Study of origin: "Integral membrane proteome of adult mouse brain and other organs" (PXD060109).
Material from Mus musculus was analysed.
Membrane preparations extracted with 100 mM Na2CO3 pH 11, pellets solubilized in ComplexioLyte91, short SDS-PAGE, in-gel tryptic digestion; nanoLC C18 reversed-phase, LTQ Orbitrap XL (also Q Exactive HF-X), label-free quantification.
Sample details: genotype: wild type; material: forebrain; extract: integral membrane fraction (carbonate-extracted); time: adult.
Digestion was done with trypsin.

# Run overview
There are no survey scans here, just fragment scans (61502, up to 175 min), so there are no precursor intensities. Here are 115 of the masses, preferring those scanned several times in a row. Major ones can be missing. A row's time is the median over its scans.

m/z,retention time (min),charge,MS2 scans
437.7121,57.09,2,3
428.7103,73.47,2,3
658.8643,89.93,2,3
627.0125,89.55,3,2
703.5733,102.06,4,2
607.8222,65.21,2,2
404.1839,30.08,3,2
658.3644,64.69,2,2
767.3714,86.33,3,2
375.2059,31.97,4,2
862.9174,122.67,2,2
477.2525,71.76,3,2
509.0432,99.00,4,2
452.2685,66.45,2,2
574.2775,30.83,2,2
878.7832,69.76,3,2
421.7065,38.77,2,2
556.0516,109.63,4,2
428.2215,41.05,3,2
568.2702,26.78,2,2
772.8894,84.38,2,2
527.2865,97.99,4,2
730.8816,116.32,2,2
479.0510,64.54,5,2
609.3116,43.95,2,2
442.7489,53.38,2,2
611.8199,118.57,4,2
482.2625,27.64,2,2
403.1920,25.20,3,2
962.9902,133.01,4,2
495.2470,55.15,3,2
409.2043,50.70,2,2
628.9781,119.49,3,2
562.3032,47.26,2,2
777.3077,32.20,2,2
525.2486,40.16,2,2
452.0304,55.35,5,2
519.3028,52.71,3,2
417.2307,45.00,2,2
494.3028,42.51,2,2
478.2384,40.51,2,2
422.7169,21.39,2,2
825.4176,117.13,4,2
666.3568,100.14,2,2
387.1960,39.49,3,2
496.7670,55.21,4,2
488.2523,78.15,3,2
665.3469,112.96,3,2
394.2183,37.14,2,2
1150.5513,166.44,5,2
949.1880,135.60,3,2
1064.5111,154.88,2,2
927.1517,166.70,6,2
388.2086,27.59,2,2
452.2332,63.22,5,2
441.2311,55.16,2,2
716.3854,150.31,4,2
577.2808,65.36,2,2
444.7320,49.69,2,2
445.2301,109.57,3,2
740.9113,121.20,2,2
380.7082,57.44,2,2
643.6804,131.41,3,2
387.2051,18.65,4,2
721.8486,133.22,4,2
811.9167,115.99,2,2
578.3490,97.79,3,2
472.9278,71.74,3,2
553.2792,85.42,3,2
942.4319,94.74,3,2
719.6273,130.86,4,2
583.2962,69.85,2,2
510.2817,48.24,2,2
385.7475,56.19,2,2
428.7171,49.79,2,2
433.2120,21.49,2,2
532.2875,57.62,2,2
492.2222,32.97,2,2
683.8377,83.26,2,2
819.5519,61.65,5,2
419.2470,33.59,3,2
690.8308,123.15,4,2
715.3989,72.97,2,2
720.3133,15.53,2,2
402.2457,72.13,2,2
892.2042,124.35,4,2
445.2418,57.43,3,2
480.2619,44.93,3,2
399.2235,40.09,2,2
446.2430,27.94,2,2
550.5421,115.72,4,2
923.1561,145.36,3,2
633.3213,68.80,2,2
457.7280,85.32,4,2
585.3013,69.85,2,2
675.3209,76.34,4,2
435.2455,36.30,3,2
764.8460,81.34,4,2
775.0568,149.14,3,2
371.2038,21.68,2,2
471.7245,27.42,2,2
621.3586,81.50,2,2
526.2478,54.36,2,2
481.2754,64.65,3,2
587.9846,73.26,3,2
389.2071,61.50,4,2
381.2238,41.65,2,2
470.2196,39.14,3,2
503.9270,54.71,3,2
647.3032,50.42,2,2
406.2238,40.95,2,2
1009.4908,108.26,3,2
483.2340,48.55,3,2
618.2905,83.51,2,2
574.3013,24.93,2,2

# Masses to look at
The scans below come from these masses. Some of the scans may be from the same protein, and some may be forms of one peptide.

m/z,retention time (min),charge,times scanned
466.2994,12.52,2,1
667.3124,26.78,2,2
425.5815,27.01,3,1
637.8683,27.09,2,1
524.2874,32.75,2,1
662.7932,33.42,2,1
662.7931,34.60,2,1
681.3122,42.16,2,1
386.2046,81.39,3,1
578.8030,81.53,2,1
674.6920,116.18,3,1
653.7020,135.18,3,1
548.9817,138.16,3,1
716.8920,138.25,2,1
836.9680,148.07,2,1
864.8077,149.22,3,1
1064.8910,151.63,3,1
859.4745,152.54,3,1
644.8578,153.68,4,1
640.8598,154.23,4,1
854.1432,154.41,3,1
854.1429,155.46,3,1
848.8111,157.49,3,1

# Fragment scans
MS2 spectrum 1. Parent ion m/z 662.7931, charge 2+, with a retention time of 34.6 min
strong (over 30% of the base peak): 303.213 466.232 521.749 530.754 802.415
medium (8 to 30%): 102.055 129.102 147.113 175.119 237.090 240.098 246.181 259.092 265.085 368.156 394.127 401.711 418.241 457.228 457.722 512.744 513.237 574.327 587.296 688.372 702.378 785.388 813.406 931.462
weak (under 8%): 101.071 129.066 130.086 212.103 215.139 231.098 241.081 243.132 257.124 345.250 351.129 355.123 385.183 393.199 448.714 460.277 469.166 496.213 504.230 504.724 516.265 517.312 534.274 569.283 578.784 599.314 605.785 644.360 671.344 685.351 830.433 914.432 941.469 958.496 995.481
Match: C(+47.98)LEENNGVDKR (likely); or C(+47.98)IEENNGVDKR (long shot)
These differ only by I and L, which have the same mass.
From: Excitatory amino acid transporter 1 (Slc1a3, P56564) (or a close relative)
Peak annotations for the leading candidate: 175.119 (y1 +R), 303.213 (y2 +K), 418.241 (y3 +D), 517.312 (y4 +V), 574.327 (y5 +G), 688.372 (y6 +N), 802.415 (y7 +N), 401.711 (y7 2+), 931.462 (y8 +E), 466.232 (y8 2+), 530.754 (y9 2+ +E), 587.296 (y10 2+ +L), 265.085 (b2 +C(+47.98)L), 394.127 (b3 +E), 671.344 (y6-NH3), 785.388 (y7-NH3), 393.199 (y7-NH3 2+), 914.432 (y8-NH3), 457.228 (y8-H2O 2+), 457.722 (y8-NH3 2+), 521.749 (y9-H2O 2+), 578.784 (y10-NH3 2+), 237.090 (a2), 215.139 (internal LE-CO), 231.098 (internal EE-CO), 241.081 (internal EE-H2O), 243.132 (internal LE), 259.092 (internal EE), 385.183 (internal NNGV), 102.055 (immonium E)

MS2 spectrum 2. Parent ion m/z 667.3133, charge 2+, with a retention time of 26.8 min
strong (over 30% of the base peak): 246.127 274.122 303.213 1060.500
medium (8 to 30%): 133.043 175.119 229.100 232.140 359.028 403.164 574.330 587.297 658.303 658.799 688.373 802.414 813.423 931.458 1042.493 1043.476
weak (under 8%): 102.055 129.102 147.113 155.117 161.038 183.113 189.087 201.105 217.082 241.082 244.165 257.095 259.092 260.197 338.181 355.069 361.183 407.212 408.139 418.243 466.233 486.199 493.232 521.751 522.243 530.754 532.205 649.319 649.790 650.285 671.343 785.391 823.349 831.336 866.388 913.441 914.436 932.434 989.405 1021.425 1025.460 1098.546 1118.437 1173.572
Match: C(+57.02)LEENNGVDKR (toss-up); or C(+57.02)IEENNGVDKR (toss-up)
These differ only by I and L, which have the same mass.
From: Excitatory amino acid transporter 1 (Slc1a3, P56564) (or a close relative)
Peak annotations for the leading candidate: 175.119 (y1 +R), 303.213 (y2 +K), 418.243 (y3 +D), 574.330 (y5 +GV), 688.373 (y6 +N), 802.414 (y7 +N), 931.458 (y8 +E), 466.233 (y8 2+), 1060.500 (y9 +E), 530.754 (y9 2+), 587.297 (y10 2+ +L), 274.122 (b2 +C(+57.02)L), 403.164 (b3 +E), 532.205 (b4 +E), 671.343 (y6-NH3), 785.391 (y7-NH3), 913.441 (y8-H2O), 914.436 (y8-NH3), 1042.493 (y9-H2O), 1043.476 (y9-NH3), 521.751 (y9-H2O 2+), 522.243 (y9-NH3 2+), 133.043 (a1), 246.127 (a2), 658.303 (precursor-H2O 2+), 658.799 (precursor-NH3 2+), 241.082 (internal EE-H2O), 259.092 (internal EE), 102.055 (immonium E)

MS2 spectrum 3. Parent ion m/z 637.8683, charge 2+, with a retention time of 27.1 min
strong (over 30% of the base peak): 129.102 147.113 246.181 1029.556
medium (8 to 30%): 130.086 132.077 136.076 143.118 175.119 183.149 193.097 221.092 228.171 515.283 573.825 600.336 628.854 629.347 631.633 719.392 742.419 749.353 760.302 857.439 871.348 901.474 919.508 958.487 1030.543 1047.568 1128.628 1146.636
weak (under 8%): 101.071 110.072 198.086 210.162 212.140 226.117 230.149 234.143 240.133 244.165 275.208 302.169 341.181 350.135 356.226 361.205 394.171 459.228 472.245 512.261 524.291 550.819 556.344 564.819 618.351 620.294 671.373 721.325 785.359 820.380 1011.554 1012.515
Match: KVQSLTKEDVK (near certain)
From: Excitatory amino acid transporter 1 (Slc1a3, P56564)
Peak annotations: 147.113 (y1 +K), 246.181 (y2 +V), 361.205 (y3 +D), 618.351 (y5 +KE), 719.392 (y6 +T), 919.508 (y8 +SL), 1047.568 (y9 +Q), 524.291 (y9 2+), 1146.636 (y10 +V), 573.825 (y10 2+), 228.171 (b2 +KV), 356.226 (b3 +Q), 556.344 (b5 +SL), 1029.556 (b9), 515.283 (b9 2+), 1128.628 (b10 +V), 564.819 (b10 2+), 129.102 (y1-H2O), 130.086 (y1-NH3), 472.245 (y4-H2O), 600.336 (y5-H2O), 1030.543 (y9-NH3), 210.162 (b2-H2O), 1011.554 (b9-H2O), 212.140 (internal TK-H2O), 230.149 (internal TK), 302.169 (internal SLT), 101.071 (immonium Q)

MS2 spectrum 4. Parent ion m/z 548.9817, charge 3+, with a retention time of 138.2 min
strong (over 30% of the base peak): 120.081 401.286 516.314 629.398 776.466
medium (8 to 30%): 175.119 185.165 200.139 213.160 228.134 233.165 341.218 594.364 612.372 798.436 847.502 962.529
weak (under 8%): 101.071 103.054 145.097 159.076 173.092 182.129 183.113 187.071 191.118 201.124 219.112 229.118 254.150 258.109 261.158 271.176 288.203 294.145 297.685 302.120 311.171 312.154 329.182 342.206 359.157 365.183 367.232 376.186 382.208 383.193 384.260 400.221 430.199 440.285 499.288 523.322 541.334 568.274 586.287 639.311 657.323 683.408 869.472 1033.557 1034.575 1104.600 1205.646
Match: IVQVTAADAFLDLIR (near certain)
From: Excitatory amino acid transporter 1 (Slc1a3, P56564)
Peak annotations: 175.119 (y1 +R), 288.203 (y2 +I), 401.286 (y3 +L), 516.314 (y4 +D), 629.398 (y5 +L), 776.466 (y6 +F), 847.502 (y7 +A), 962.529 (y8 +D), 1104.600 (y10 +AA), 1205.646 (y11 +T), 213.160 (b2 +IV), 341.218 (b3 +Q), 440.285 (b4 +V), 541.334 (b5 +T), 612.372 (b6 +A), 683.408 (b7 +A), 798.436 (b8 +D), 869.472 (b9 +A), 271.176 (y2-NH3), 384.260 (y3-NH3), 499.288 (y4-NH3), 523.322 (b5-H2O), 594.364 (b6-H2O), 185.165 (a2), 145.097 (internal TA-CO), 159.076 (internal AD-CO), 173.092 (internal TA), 183.113 (internal VT-H2O), 187.071 (internal AD), 191.118 (internal AF-CO), 200.139 (internal VQ-CO), 201.124 (internal VT), 219.112 (internal AF), 228.134 (internal VQ), 229.118 (internal LD), 233.165 (internal FL-CO), 258.109 (internal AAD), 261.158 (internal FL), 311.171 (internal QVT-H2O), 329.182 (internal QVT), 359.157 (internal TAAD), 376.186 (internal FLD), 400.221 (internal QVTA), 101.071 (immonium Q), 120.081 (immonium F)

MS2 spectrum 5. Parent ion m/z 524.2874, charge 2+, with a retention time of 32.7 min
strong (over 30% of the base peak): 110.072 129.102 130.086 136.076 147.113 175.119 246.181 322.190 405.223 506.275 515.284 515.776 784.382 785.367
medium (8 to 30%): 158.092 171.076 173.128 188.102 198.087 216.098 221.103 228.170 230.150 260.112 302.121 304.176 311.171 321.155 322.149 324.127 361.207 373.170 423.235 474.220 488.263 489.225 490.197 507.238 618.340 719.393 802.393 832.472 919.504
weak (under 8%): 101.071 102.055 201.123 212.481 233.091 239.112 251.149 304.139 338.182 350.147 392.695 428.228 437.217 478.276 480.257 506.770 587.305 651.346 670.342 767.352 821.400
Compared with scan 3, the neutral mass is about 227.16 Da lighter. Recurring here: scan 3's y1, y2, y3, y5, y6 and y8. Shifted by that mass: scan 3's b9 to 802.393 (b7 here).
Match: QSLTKEDVK (near certain)
From: Excitatory amino acid transporter 1 (Slc1a3, P56564)
Peak annotations: 147.113 (y1 +K), 246.181 (y2 +V), 361.207 (y3 +D), 618.340 (y5 +KE), 719.393 (y6 +T), 832.472 (y7 +L), 919.504 (y8 +S), 216.098 (b2 +QS), 802.393 (b7), 129.102 (y1-H2O), 130.086 (y1-NH3), 228.170 (y2-H2O), 198.087 (b2-H2O), 311.171 (b3-H2O), 670.342 (b6-NH3), 784.382 (b7-H2O), 785.367 (b7-NH3), 392.695 (b7-H2O 2+), 101.071 (a1), 188.102 (a2), 515.284 (precursor-H2O 2+), 515.776 (precursor-NH3 2+), 373.170 (internal KED), 474.220 (internal TKED), 102.055 (immonium E)

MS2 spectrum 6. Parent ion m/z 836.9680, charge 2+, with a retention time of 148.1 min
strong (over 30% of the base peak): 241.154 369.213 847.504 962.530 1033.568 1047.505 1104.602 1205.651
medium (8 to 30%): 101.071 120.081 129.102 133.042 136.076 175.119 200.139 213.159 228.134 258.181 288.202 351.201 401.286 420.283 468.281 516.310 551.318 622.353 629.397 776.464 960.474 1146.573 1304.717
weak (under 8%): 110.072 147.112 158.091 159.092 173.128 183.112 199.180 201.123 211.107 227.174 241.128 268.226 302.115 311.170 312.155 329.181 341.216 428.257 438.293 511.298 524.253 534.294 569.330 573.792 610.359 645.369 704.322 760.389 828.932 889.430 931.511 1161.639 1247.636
Compared with scan 4, the neutral mass is about 28.00 Da heavier. Recurring here: scan 4's y3, y4, y5, y6, y7, y8, y10 and y11. Moved by the same mass: that scan's b2 to 241.154, b3 to 369.213, b4 to 468.281, b5 to 569.330.
Match: (+27.99)-IVQVTAADAFLDLIR (very likely)
From: Excitatory amino acid transporter 1 (Slc1a3, P56564)
Peak annotations: 175.119 (y1 +R), 288.202 (y2 +I), 401.286 (y3 +L), 516.310 (y4 +D), 629.397 (y5 +L), 776.464 (y6 +F), 847.504 (y7 +A), 962.530 (y8 +D), 1033.568 (y9 +A), 1104.602 (y10 +A), 1205.651 (y11 +T), 1304.717 (y12 +V), 241.154 (b2 +(+27.99)-IV), 369.213 (b3 +Q), 468.281 (b4 +V), 569.330 (b5 +T), 158.091 (y1-NH3), 351.201 (b3-H2O), 551.318 (b5-H2O), 622.353 (b6-H2O), 213.159 (a2), 341.216 (a3), 173.128 (internal VT-CO), 183.112 (internal VT-H2O), 199.180 (internal LI-CO), 200.139 (internal VQ-CO), 201.123 (internal VT), 227.174 (internal LI), 228.134 (internal VQ), 311.170 (internal QVT-H2O), 329.181 (internal QVT), 101.071 (immonium Q), 120.081 (immonium F)

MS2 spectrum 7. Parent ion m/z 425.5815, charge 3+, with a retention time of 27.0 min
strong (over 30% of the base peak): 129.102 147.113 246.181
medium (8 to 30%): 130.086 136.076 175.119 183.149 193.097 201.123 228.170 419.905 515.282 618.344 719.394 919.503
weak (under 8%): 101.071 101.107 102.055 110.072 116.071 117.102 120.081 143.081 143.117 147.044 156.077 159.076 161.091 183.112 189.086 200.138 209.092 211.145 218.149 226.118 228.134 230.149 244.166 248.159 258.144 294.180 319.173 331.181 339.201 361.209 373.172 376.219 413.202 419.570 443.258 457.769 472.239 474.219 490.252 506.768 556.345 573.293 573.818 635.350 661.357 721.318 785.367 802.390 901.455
The same neutral mass as scan 3, in a different charge state and at about the same time. The peaks in common include scan 3's b9 2+, y1, y2, y3, y5, y6, y8 and y10 2+.
Match: KVQSLTKEDVK (near certain)
From: Excitatory amino acid transporter 1 (Slc1a3, P56564)
Peak annotations: 147.113 (y1 +K), 246.181 (y2 +V), 361.209 (y3 +D), 490.252 (y4 +E), 618.344 (y5 +K), 719.394 (y6 +T), 919.503 (y8 +SL), 573.818 (y10 2+ +VQ), 228.170 (b2 +KV), 443.258 (b4 +QS), 556.345 (b5 +L), 457.769 (b8 2+ +TKE), 515.282 (b9 2+ +D), 129.102 (y1-H2O), 130.086 (y1-NH3), 472.239 (y4-H2O), 211.145 (b2-NH3), 339.201 (b3-NH3), 506.768 (b9-NH3 2+), 101.107 (a1), 419.905 (precursor-NH3 3+), 183.112 (internal SL-H2O), 200.138 (internal VQ-CO), 201.123 (internal SL), 228.134 (internal VQ), 230.149 (internal TK), 258.144 (internal KE), 373.172 (internal KED), 474.219 (internal TKED), 101.071 (immonium Q), 102.055 (immonium E)

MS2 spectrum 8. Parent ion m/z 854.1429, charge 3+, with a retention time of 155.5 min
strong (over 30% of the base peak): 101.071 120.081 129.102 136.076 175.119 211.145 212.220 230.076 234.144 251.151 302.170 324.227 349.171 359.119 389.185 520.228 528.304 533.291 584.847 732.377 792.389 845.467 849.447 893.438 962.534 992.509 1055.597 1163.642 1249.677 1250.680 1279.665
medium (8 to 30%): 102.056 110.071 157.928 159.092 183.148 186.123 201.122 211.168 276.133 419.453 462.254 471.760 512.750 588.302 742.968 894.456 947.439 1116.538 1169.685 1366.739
Match: M(+15.99)LQMLVLPLIISSLVTGMAALDSK (very likely); or MLQM(+15.99)LVLPLIISSLVTGMAALDSK (long shot)
Too few site-determining ions to place the modification firmly.
From: Excitatory amino acid transporter 1 (Slc1a3, P56564)
Peak annotations for the leading candidate: 234.144 (y2 +SK), 349.171 (y3 +D), 462.254 (y4 +L), 533.291 (y5 +A), 792.389 (y8 +GMA), 893.438 (y9 +T), 992.509 (y10 +V), 1279.665 (y13 +SSL), 389.185 (b3 +M(+15.99)LQ), 520.228 (b4 +M), 732.377 (b6 +LV), 845.467 (b7 +L), 1055.597 (b9 +PL), 129.102 (y1-H2O), 588.302 (y12-NH3 2+), 324.227 (internal LPL), 101.071 (immonium Q)

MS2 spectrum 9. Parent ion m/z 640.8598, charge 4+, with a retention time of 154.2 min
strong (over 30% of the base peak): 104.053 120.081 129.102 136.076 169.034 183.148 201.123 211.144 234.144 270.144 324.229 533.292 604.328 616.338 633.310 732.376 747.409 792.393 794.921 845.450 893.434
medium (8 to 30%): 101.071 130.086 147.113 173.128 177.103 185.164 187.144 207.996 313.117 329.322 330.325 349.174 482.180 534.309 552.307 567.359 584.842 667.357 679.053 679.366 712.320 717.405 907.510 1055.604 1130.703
Same neutral mass as scan 8, in a different charge state. A modification may sit on another residue here, which would move the fragments between the two sites. Recurring here: that scan's b6, b7, b9, y2, y3, y5, y8 and y9.
Match: MLQM(+15.99)LVLPLIISSLVTGMAALDSK (likely); or M(+15.99)LQMLVLPLIISSLVTGMAALDSK (long shot)
Too few site-determining ions to place the modification firmly.
From: Excitatory amino acid transporter 1 (Slc1a3, P56564)
Peak annotations for the leading candidate: 147.113 (y1 +K), 234.144 (y2 +S), 349.174 (y3 +D), 533.292 (y5 +AL), 604.328 (y6 +A), 792.393 (y8 +GM), 893.434 (y9 +T), 633.310 (b5), 732.376 (b6 +V), 845.450 (b7 +L), 1055.604 (b9 +PL), 129.102 (y1-H2O), 130.086 (y1-NH3), 324.229 (internal LPL), 101.071 (immonium Q), 104.053 (immonium M)

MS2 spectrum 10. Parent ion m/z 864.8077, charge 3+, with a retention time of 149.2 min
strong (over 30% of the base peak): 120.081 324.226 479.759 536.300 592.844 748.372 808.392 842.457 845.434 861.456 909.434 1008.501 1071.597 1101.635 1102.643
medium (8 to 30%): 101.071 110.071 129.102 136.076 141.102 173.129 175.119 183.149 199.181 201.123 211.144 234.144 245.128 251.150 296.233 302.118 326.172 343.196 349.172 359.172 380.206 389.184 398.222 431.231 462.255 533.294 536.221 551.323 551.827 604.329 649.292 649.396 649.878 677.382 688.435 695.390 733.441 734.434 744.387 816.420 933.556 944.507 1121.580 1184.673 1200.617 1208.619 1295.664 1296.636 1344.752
Compared with scan 8, this peptide measures about 31.99 Da heavier. Shared peaks include that scan's y2, y3, y4 and y5.
Match: MLQM(+31.99)LVLPLIISSLVTGM(+15.99)AALDSK (likely); or M(+31.99)LQMLVLPLIISSLVTGM(+15.99)AALDSK (long shot)
Too few site-determining ions to place the modification firmly.
From: Excitatory amino acid transporter 1 (Slc1a3, P56564)
Peak annotations for the leading candidate: 234.144 (y2 +SK), 349.172 (y3 +D), 462.255 (y4 +L), 533.294 (y5 +A), 604.329 (y6 +A), 808.392 (y8 +GM(+15.99)), 909.434 (y9 +T), 1008.501 (y10 +V), 1121.580 (y11 +L), 1208.619 (y12 +S), 1295.664 (y13 +S), 245.128 (b2 +ML), 536.221 (b4 +QM(+31.99)), 748.372 (b6 +LV), 861.456 (b7 +L), 1071.597 (b9 +PL), 1184.673 (b10 +I), 129.102 (y1-H2O), 744.387 (y8-CH4SO), 845.434 (y9-CH4SO), 944.507 (y10-CH4SO), 324.226 (internal LPL), 101.071 (immonium Q)

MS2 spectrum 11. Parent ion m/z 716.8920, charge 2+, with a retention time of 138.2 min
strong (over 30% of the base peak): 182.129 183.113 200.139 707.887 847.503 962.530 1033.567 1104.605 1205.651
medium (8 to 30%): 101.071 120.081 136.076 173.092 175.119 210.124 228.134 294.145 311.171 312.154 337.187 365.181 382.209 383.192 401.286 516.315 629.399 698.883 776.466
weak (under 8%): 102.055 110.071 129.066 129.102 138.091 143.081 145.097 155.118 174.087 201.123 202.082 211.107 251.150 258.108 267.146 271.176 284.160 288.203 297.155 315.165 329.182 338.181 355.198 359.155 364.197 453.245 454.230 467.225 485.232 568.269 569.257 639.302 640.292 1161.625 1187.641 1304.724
Against scan 4, this peptide measures about 212.15 Da lighter. Shared peaks include scan 4's y3, y4, y5, y6, y7, y8, y10 and y11. Moved by the same mass: that scan's b4 to 228.134 (b2 here), b5 to 329.182 (b3 here).
Match: QVTAADAFLDLIR (near certain)
From: Excitatory amino acid transporter 1 (Slc1a3, P56564)
Peak annotations: 175.119 (y1 +R), 288.203 (y2 +I), 401.286 (y3 +L), 516.315 (y4 +D), 629.399 (y5 +L), 776.466 (y6 +F), 847.503 (y7 +A), 962.530 (y8 +D), 1033.567 (y9 +A), 1104.605 (y10 +A), 1205.651 (y11 +T), 1304.724 (y12 +V), 228.134 (b2 +QV), 329.182 (b3 +T), 271.176 (y2-NH3), 1187.641 (y11-H2O), 210.124 (b2-H2O), 211.107 (b2-NH3), 311.171 (b3-H2O), 312.154 (b3-NH3), 382.209 (b4-H2O), 383.192 (b4-NH3), 453.245 (b5-H2O), 454.230 (b5-NH3), 568.269 (b6-H2O), 569.257 (b6-NH3), 640.292 (b7-NH3), 101.071 (a1), 200.139 (a2), 707.887 (precursor-H2O 2+), 143.081 (internal AA), 145.097 (internal TA-CO), 173.092 (internal TA), 183.113 (internal VT-H2O), 201.123 (internal VT), 258.108 (internal AAD), 359.155 (internal TAAD), 120.081 (immonium F)

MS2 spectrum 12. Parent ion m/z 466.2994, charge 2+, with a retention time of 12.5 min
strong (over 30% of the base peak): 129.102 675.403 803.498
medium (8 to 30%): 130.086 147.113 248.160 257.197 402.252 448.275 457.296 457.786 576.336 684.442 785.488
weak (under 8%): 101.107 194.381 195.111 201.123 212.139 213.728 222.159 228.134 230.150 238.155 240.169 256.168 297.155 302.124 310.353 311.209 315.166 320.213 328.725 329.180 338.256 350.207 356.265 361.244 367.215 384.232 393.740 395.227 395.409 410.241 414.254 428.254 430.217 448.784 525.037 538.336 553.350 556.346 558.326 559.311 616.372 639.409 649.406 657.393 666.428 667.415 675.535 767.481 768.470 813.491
Match: KKVQSLTK (near certain)
From: Excitatory amino acid transporter 1 (Slc1a3, P56564)
Peak annotations: 147.113 (y1 +K), 248.160 (y2 +T), 361.244 (y3 +L), 448.275 (y4 +S), 576.336 (y5 +Q), 675.403 (y6 +V), 803.498 (y7 +K), 402.252 (y7 2+), 257.197 (b2 +KK), 356.265 (b3 +V), 684.442 (b6 +QSL), 785.488 (b7 +T), 129.102 (y1-H2O), 130.086 (y1-NH3), 230.150 (y2-H2O), 558.326 (y5-H2O), 559.311 (y5-NH3), 657.393 (y6-H2O), 393.740 (y7-NH3 2+), 240.169 (b2-NH3), 338.256 (b3-H2O), 553.350 (b5-H2O), 666.428 (b6-H2O), 667.415 (b6-NH3), 767.481 (b7-H2O), 101.107 (a1), 457.296 (precursor-H2O 2+), 457.786 (precursor-NH3 2+), 201.123 (internal SL), 228.134 (internal VQ), 297.155 (internal VQS-H2O), 315.166 (internal VQS), 329.180 (internal QSL)

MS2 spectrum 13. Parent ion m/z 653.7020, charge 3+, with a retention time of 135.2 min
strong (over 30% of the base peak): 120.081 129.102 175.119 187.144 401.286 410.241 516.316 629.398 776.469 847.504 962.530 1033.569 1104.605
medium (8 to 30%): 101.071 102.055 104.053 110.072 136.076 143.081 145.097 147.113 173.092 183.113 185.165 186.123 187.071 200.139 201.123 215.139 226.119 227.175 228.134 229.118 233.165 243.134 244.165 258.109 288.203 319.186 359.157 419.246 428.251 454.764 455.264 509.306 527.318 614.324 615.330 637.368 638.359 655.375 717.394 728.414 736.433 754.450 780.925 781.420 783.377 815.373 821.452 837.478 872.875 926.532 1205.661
Compared with scan 4, the neutral mass is about 314.16 Da heavier. Recurring here: scan 4's y3, y4, y5, y6, y7, y8, y10 and y11. Shifted by that mass: scan 4's b2 to 527.318 (b5 here), b3 to 655.375 (b6 here), b4 to 754.450 (b7 here), b6 to 926.532 (b9 here).
Match: EGKIVQVTAADAFLDLIR (near certain)
From: Excitatory amino acid transporter 1 (Slc1a3, P56564)
Peak annotations: 175.119 (y1 +R), 288.203 (y2 +I), 401.286 (y3 +L), 516.316 (y4 +D), 629.398 (y5 +L), 776.469 (y6 +F), 847.504 (y7 +A), 962.530 (y8 +D), 1033.569 (y9 +A), 1104.605 (y10 +A), 1205.661 (y11 +T), 187.071 (b2 +EG), 428.251 (b4 +KI), 527.318 (b5 +V), 655.375 (b6 +Q), 754.450 (b7 +V), 926.532 (b9 +TA), 410.241 (b4-H2O), 509.306 (b5-H2O), 637.368 (b6-H2O), 319.186 (b6-H2O 2+), 736.433 (b7-H2O), 837.478 (b8-H2O), 419.246 (b8-H2O 2+), 454.764 (b9-H2O 2+), 102.055 (a1), 143.081 (internal AA), 145.097 (internal TA-CO), 173.092 (internal TA), 183.113 (internal VT-H2O), 186.123 (internal GK), 200.139 (internal VQ-CO), 201.123 (internal VT), 227.175 (internal LI), 228.134 (internal VQ), 229.118 (internal LD), 258.109 (internal AAD), 359.157 (internal TAAD), 101.071 (immonium Q), 120.081 (immonium F), 455.264 (b9-H2O 2+ M+1)

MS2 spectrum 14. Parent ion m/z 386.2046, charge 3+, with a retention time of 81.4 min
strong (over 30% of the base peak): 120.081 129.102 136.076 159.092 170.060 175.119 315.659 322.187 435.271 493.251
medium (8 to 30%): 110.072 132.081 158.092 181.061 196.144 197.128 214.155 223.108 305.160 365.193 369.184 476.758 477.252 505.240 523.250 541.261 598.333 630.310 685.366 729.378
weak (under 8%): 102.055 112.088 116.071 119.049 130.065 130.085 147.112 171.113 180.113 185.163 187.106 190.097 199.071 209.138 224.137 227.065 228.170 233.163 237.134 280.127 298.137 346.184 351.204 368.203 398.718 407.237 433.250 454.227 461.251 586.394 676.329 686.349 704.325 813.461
Match: EDVKSYLFR (near certain)
From: Excitatory amino acid transporter 1 (Slc1a3, P56564)
Peak annotations: 175.119 (y1 +R), 322.187 (y2 +F), 435.271 (y3 +L), 598.333 (y4 +Y), 685.366 (y5 +S), 813.461 (y6 +K), 407.237 (y6 2+), 158.092 (y1-NH3), 305.160 (y2-NH3), 398.718 (y6-NH3 2+), 227.065 (b2-H2O), 454.227 (b4-H2O), 541.261 (b5-H2O), 704.325 (b6-H2O), 102.055 (a1), 228.170 (internal VK), 112.088 (immonium R-NH3), 120.081 (immonium F), 136.076 (immonium Y)

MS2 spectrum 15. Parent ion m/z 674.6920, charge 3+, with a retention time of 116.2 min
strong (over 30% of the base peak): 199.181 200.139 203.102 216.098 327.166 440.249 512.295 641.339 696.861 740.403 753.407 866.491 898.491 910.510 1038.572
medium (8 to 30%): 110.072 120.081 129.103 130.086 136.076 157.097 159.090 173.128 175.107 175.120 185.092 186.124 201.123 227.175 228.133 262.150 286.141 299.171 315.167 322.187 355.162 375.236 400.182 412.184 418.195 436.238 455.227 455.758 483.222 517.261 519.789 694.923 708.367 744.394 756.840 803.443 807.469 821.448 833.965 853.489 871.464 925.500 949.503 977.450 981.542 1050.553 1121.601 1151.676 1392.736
Match: TTTNVLGD(-18.01)SLGAGIVEHLSR (toss-up); or TTTNVLGDS(-18.01)LGAGIVEHLSR (long shot)
Too few site-determining ions to place the modification firmly.
From: Excitatory amino acid transporter 1 (Slc1a3, P56564)
Peak annotations for the leading candidate: 175.120 (y1 +R), 262.150 (y2 +S), 375.236 (y3 +L), 512.295 (y4 +H), 641.339 (y5 +E), 740.403 (y6 +V), 853.489 (y7 +I), 910.510 (y8 +G), 455.758 (y8 2+), 981.542 (y9 +A), 1038.572 (y10 +G), 519.789 (y10 2+), 1392.736 (y14), 696.861 (y14 2+), 753.407 (y15 2+ +L), 203.102 (b2 +TT), 418.195 (b4 +TN), 517.261 (b5 +V), 744.394 (y15-H2O 2+), 185.092 (b2-H2O), 286.141 (b3-H2O), 400.182 (b4-H2O), 175.107 (a2), 173.128 (internal SL-CO), 201.123 (internal SL), 216.098 (internal TN), 299.171 (internal LGAG), 315.167 (internal TNV), 355.162 (internal LGD(-18.01)S), 110.072 (immonium H)

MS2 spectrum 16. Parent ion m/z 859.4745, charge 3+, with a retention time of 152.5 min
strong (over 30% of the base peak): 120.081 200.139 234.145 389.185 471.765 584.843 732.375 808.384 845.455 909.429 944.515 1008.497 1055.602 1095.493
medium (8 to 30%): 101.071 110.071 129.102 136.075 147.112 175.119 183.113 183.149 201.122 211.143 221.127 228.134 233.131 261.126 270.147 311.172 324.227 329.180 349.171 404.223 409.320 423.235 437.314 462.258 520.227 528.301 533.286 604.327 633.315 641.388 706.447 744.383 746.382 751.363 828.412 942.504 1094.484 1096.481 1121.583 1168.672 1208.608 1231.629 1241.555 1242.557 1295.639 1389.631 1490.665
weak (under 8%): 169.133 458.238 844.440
Compared with scan 8, this peptide measures about 15.99 Da heavier. Shared peaks include scan 8's b4, b6, b7, b9, y2, y3, y4 and y5. Moved by the same mass: that scan's y8 to 808.384, y9 to 909.429, y10 to 1008.497, y13 to 1295.639.
Match: M(+15.99)LQMLVLPLIISSLVTGM(+15.99)AALDSK (near certain)
From: Excitatory amino acid transporter 1 (Slc1a3, P56564)
Peak annotations: 147.112 (y1 +K), 234.145 (y2 +S), 349.171 (y3 +D), 462.258 (y4 +L), 533.286 (y5 +A), 604.327 (y6 +A), 751.363 (y7 +M(+15.99)), 808.384 (y8 +G), 909.429 (y9 +T), 1008.497 (y10 +V), 1121.583 (y11 +L), 1208.608 (y12 +S), 1295.639 (y13 +S), 261.126 (b2 +M(+15.99)L), 389.185 (b3 +Q), 520.227 (b4 +M), 633.315 (b5 +L), 732.375 (b6 +V), 845.455 (b7 +L), 942.504 (b8 +P), 1055.602 (b9 +L), 1168.672 (b10 +I), 129.102 (y1-H2O), 744.383 (y8-CH4SO), 233.131 (a2), 183.113 (internal IS-H2O), 183.149 (internal LP-CO), 201.122 (internal IS), 211.143 (internal LP), 324.227 (internal LPL), 437.314 (internal LPLI), 101.071 (immonium Q)
Probable co-eluting peptide: NITFFSTNC(+57.02)VEGTAR (2+), giving 175.119 (y1), 228.134 (b2), 329.180 (b3), 404.223 (y4), 1094.484 (y10), 1241.555 (y11)

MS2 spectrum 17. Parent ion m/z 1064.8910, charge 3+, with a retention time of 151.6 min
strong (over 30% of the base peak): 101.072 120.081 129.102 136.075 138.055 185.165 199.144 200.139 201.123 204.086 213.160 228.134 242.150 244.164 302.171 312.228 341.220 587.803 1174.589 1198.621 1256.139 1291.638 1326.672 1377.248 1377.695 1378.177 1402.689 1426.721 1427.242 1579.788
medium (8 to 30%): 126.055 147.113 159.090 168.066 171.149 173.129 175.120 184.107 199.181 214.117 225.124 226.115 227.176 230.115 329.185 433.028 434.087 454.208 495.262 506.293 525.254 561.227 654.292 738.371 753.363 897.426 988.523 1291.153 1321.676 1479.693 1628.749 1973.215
Match: IVQVTAADAFLDLIRNMFPPNLVEAC(+57.02)FK (very likely)
From: Excitatory amino acid transporter 1 (Slc1a3, P56564)
Peak annotations: 147.113 (y1 +K), 454.208 (y3 +C(+57.02)F), 525.254 (y4 +A), 654.292 (y5 +E), 753.363 (y6 +V), 1174.589 (y10), 587.803 (y10 2+), 1321.676 (y11 +F), 1291.153 (y22 2+), 1326.672 (y23 2+ +A), 1426.721 (y25 2+ +VT), 213.160 (b2 +IV), 341.220 (b3 +Q), 129.102 (y1-H2O), 185.165 (a2), 329.185 (internal QVT), 101.072 (immonium Q), 120.081 (immonium F)

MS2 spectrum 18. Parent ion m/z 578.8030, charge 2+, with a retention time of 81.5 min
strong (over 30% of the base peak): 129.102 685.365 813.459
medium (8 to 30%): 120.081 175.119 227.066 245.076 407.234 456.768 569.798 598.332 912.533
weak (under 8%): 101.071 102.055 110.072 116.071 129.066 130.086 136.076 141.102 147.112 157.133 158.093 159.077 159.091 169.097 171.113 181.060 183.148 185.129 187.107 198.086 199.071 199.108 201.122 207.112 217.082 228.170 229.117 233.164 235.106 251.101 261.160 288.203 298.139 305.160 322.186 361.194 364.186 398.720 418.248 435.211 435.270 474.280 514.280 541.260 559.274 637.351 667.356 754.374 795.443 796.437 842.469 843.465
The same neutral mass as scan 14, at another charge and at about the same time. Shared peaks include that scan's y1, y2, y3, y4, y5, y6 and y6 2+.
Match: EDVKSYLFR (near certain)
From: Excitatory amino acid transporter 1 (Slc1a3, P56564)
Peak annotations: 175.119 (y1 +R), 322.186 (y2 +F), 435.270 (y3 +L), 598.332 (y4 +Y), 685.365 (y5 +S), 813.459 (y6 +K), 407.234 (y6 2+), 912.533 (y7 +V), 456.768 (y7 2+), 514.280 (y8 2+ +D), 245.076 (b2 +ED), 559.274 (b5 +VKS), 158.093 (y1-NH3), 305.160 (y2-NH3), 418.248 (y3-NH3), 667.356 (y5-H2O), 795.443 (y6-H2O), 796.437 (y6-NH3), 398.720 (y6-NH3 2+), 227.066 (b2-H2O), 541.260 (b5-H2O), 102.055 (a1), 217.082 (a2), 569.798 (precursor-H2O 2+), 228.170 (internal VK), 233.164 (internal LF-CO), 251.101 (internal SY), 261.160 (internal LF), 364.186 (internal SYL), 120.081 (immonium F), 136.076 (immonium Y)

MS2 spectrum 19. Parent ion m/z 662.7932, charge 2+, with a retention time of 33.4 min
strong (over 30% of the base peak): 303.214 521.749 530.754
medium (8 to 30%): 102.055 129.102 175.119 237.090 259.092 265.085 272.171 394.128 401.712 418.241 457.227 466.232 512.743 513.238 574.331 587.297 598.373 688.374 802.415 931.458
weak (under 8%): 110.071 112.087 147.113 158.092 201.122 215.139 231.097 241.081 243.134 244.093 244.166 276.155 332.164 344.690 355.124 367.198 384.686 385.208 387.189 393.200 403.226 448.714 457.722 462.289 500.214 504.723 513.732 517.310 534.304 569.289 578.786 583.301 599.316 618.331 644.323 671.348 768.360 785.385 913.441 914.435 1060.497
Match: C(+47.98)LEENNGVDKR (likely); or C(+47.98)IEENNGVDKR (long shot)
These differ only by I and L, which have the same mass.
From: Excitatory amino acid transporter 1 (Slc1a3, P56564) (or a close relative)
Peak annotations for the leading candidate: 175.119 (y1 +R), 303.214 (y2 +K), 418.241 (y3 +D), 517.310 (y4 +V), 574.331 (y5 +G), 688.374 (y6 +N), 344.690 (y6 2+), 802.415 (y7 +N), 401.712 (y7 2+), 931.458 (y8 +E), 466.232 (y8 2+), 1060.497 (y9 +E), 530.754 (y9 2+), 587.297 (y10 2+ +L), 265.085 (b2 +C(+47.98)L), 394.128 (b3 +E), 158.092 (y1-NH3), 671.348 (y6-NH3), 785.385 (y7-NH3), 393.200 (y7-NH3 2+), 913.441 (y8-H2O), 914.435 (y8-NH3), 457.227 (y8-H2O 2+), 457.722 (y8-NH3 2+), 521.749 (y9-H2O 2+), 578.786 (y10-NH3 2+), 237.090 (a2), 215.139 (internal LE-CO), 231.097 (internal EE-CO), 241.081 (internal EE-H2O), 243.134 (internal LE), 244.093 (internal EN), 259.092 (internal EE), 102.055 (immonium E), 112.087 (immonium R-NH3)

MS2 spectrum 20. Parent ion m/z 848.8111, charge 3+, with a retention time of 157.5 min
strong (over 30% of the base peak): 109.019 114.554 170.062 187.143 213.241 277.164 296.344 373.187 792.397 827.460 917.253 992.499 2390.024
Against scan 8, the neutral mass is about 16.00 Da lighter. Recurring here: scan 8's y8 and y10. Moved by the same mass: that scan's b3 to 373.187.
Match: MLQMLVLPLIISSLVTGMAALDSK (toss-up)
From: Excitatory amino acid transporter 1 (Slc1a3, P56564), if the peptide is right
Peak annotations: 792.397 (y8), 992.499 (y10 +VT), 373.187 (b3 +MLQ)

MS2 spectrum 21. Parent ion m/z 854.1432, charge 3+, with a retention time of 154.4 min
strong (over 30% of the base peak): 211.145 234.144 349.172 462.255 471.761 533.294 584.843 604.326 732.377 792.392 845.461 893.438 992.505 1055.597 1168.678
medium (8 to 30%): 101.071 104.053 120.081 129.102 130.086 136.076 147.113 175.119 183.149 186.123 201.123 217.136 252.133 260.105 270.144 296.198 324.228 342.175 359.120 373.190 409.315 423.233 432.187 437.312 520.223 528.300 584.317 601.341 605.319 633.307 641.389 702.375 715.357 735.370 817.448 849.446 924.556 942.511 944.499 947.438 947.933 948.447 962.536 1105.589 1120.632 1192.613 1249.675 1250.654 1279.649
Same precursor as scan 8. A modification may sit on another residue here, which would move the fragments between the two sites. The peaks in common include that scan's y2, y3, y4, y5, y8, y9, y10 and y13.
Match: MLQM(+15.99)LVLPLIISSLVTGMAALDSK (near certain)
From: Excitatory amino acid transporter 1 (Slc1a3, P56564)
Peak annotations: 147.113 (y1 +K), 234.144 (y2 +S), 349.172 (y3 +D), 462.255 (y4 +L), 533.294 (y5 +A), 604.326 (y6 +A), 735.370 (y7 +M), 792.392 (y8 +G), 893.438 (y9 +T), 992.505 (y10 +V), 1105.589 (y11 +L), 1192.613 (y12 +S), 1279.649 (y13 +S), 373.190 (b3 +MLQ), 520.223 (b4 +M(+15.99)), 633.307 (b5 +L), 732.377 (b6 +V), 845.461 (b7 +L), 942.511 (b8 +P), 1055.597 (b9 +L), 1168.678 (b10 +I), 129.102 (y1-H2O), 130.086 (y1-NH3), 715.357 (b6-NH3), 217.136 (a2), 183.149 (internal LP-CO), 201.123 (internal IS), 211.145 (internal LP), 260.105 (internal GMA), 324.228 (internal LPL), 437.312 (internal LPLI), 101.071 (immonium Q), 104.053 (immonium M)

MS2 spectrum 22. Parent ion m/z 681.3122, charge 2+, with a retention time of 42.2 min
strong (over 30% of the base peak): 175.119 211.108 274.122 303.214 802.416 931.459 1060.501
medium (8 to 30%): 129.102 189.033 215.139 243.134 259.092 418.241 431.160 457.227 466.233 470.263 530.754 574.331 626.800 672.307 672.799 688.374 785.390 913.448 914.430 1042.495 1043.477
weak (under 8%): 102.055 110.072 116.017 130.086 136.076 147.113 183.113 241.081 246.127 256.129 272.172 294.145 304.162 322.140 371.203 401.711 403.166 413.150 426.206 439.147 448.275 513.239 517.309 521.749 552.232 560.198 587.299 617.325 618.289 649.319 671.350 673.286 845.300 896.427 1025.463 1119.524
Match: (+27.99)-C(+57.02)LEENNGVDKR (likely); or (+27.99)-C(+57.02)IEENNGVDKR (long shot)
These differ only by I and L, which have the same mass.
From: Excitatory amino acid transporter 1 (Slc1a3, P56564) (or a close relative)
Peak annotations for the leading candidate: 175.119 (y1 +R), 303.214 (y2 +K), 418.241 (y3 +D), 517.309 (y4 +V), 574.331 (y5 +G), 688.374 (y6 +N), 802.416 (y7 +N), 401.711 (y7 2+), 931.459 (y8 +E), 466.233 (y8 2+), 1060.501 (y9 +E), 530.754 (y9 2+), 587.299 (y10 2+ +L), 189.033 (b1 +(+27.99)-C(+57.02)), 431.160 (b3 +LE), 560.198 (b4 +E), 671.350 (y6-NH3), 785.390 (y7-NH3), 913.448 (y8-H2O), 914.430 (y8-NH3), 457.227 (y8-H2O 2+), 1042.495 (y9-H2O), 1043.477 (y9-NH3), 521.749 (y9-H2O 2+), 413.150 (b3-H2O), 274.122 (a2), 403.166 (a3), 672.307 (precursor-H2O 2+), 672.799 (precursor-NH3 2+), 215.139 (internal LE-CO), 241.081 (internal EE-H2O), 243.134 (internal LE), 259.092 (internal EE), 102.055 (immonium E)

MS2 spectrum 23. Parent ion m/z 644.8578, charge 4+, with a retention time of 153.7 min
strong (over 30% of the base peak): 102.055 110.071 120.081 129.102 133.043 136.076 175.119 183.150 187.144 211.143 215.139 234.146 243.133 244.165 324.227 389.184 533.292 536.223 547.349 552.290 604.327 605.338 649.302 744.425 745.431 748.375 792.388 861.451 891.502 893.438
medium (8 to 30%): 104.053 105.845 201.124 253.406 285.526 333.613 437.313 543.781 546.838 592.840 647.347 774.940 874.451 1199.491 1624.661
The same neutral mass as scan 16, in a different charge state. A modification may sit on another residue here, which would move the fragments between the two sites. Recurring here: that scan's b3, y2, y5 and y6.
Match: M(+15.99)LQM(+15.99)LVLPLIISSLVTGMAALDSK (very likely)
From: Excitatory amino acid transporter 1 (Slc1a3, P56564)
Peak annotations: 234.146 (y2 +SK), 533.292 (y5 +ALD), 604.327 (y6 +A), 792.388 (y8 +GM), 893.438 (y9 +T), 389.184 (b3 +M(+15.99)LQ), 536.223 (b4 +M(+15.99)), 649.302 (b5 +L), 748.375 (b6 +V), 861.451 (b7 +L), 129.102 (y1-H2O), 324.227 (internal LPL), 437.313 (internal LPLI), 104.053 (immonium M)

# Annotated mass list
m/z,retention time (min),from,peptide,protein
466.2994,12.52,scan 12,KKVQSLTK,Slc1a3
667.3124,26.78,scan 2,C(+57.02)LEENNGVDKR (I or L uncertain),Slc1a3 (or a close relative)
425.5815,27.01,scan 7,KVQSLTKEDVK,Slc1a3
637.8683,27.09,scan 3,KVQSLTKEDVK,Slc1a3
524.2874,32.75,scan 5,QSLTKEDVK,Slc1a3
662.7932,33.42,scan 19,C(+47.98)LEENNGVDKR (I or L uncertain),Slc1a3 (or a close relative)
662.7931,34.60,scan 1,C(+47.98)LEENNGVDKR (I or L uncertain),Slc1a3 (or a close relative)
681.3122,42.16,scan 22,(+27.99)-C(+57.02)LEENNGVDKR (I or L uncertain),Slc1a3 (or a close relative)
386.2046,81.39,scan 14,EDVKSYLFR,Slc1a3
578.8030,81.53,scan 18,EDVKSYLFR,Slc1a3
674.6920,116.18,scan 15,TTTNVLGD(-18.01)SLGAGIVEHLSR (site uncertain),Slc1a3
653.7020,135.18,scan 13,EGKIVQVTAADAFLDLIR,Slc1a3
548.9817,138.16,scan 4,IVQVTAADAFLDLIR,Slc1a3
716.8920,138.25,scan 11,QVTAADAFLDLIR,Slc1a3
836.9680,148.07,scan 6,(+27.99)-IVQVTAADAFLDLIR,Slc1a3
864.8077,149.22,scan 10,MLQM(+31.99)LVLPLIISSLVTGM(+15.99)AALDSK (site uncertain),Slc1a3
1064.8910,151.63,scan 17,IVQVTAADAFLDLIRNMFPPNLVEAC(+57.02)FK,Slc1a3
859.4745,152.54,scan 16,M(+15.99)LQMLVLPLIISSLVTGM(+15.99)AALDSK,Slc1a3
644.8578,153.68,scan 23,M(+15.99)LQM(+15.99)LVLPLIISSLVTGMAALDSK,Slc1a3
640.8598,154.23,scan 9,MLQM(+15.99)LVLPLIISSLVTGMAALDSK (site uncertain),Slc1a3
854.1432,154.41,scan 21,MLQM(+15.99)LVLPLIISSLVTGMAALDSK,Slc1a3
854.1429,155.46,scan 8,M(+15.99)LQMLVLPLIISSLVTGMAALDSK (site uncertain),Slc1a3
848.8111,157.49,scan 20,MLQMLVLPLIISSLVTGMAALDSK (uncertain),"Slc1a3, if the peptide is right"

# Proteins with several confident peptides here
- Scans 1, 2, 3, 4, 5, 6, 7, 8, 9, 10, 11, 12, 13, 14, 15, 16, 17, 18, 19, 21, 22 and 23: 11 peptides of Excitatory amino acid transporter 1 (Slc1a3, P56564). These scans cover residues 31-47, 91-114, 158-188, 375-385 and 480-499 of its 543 residues. 1 of the peptides could also come from a close relative. Scan 20 may belong here too.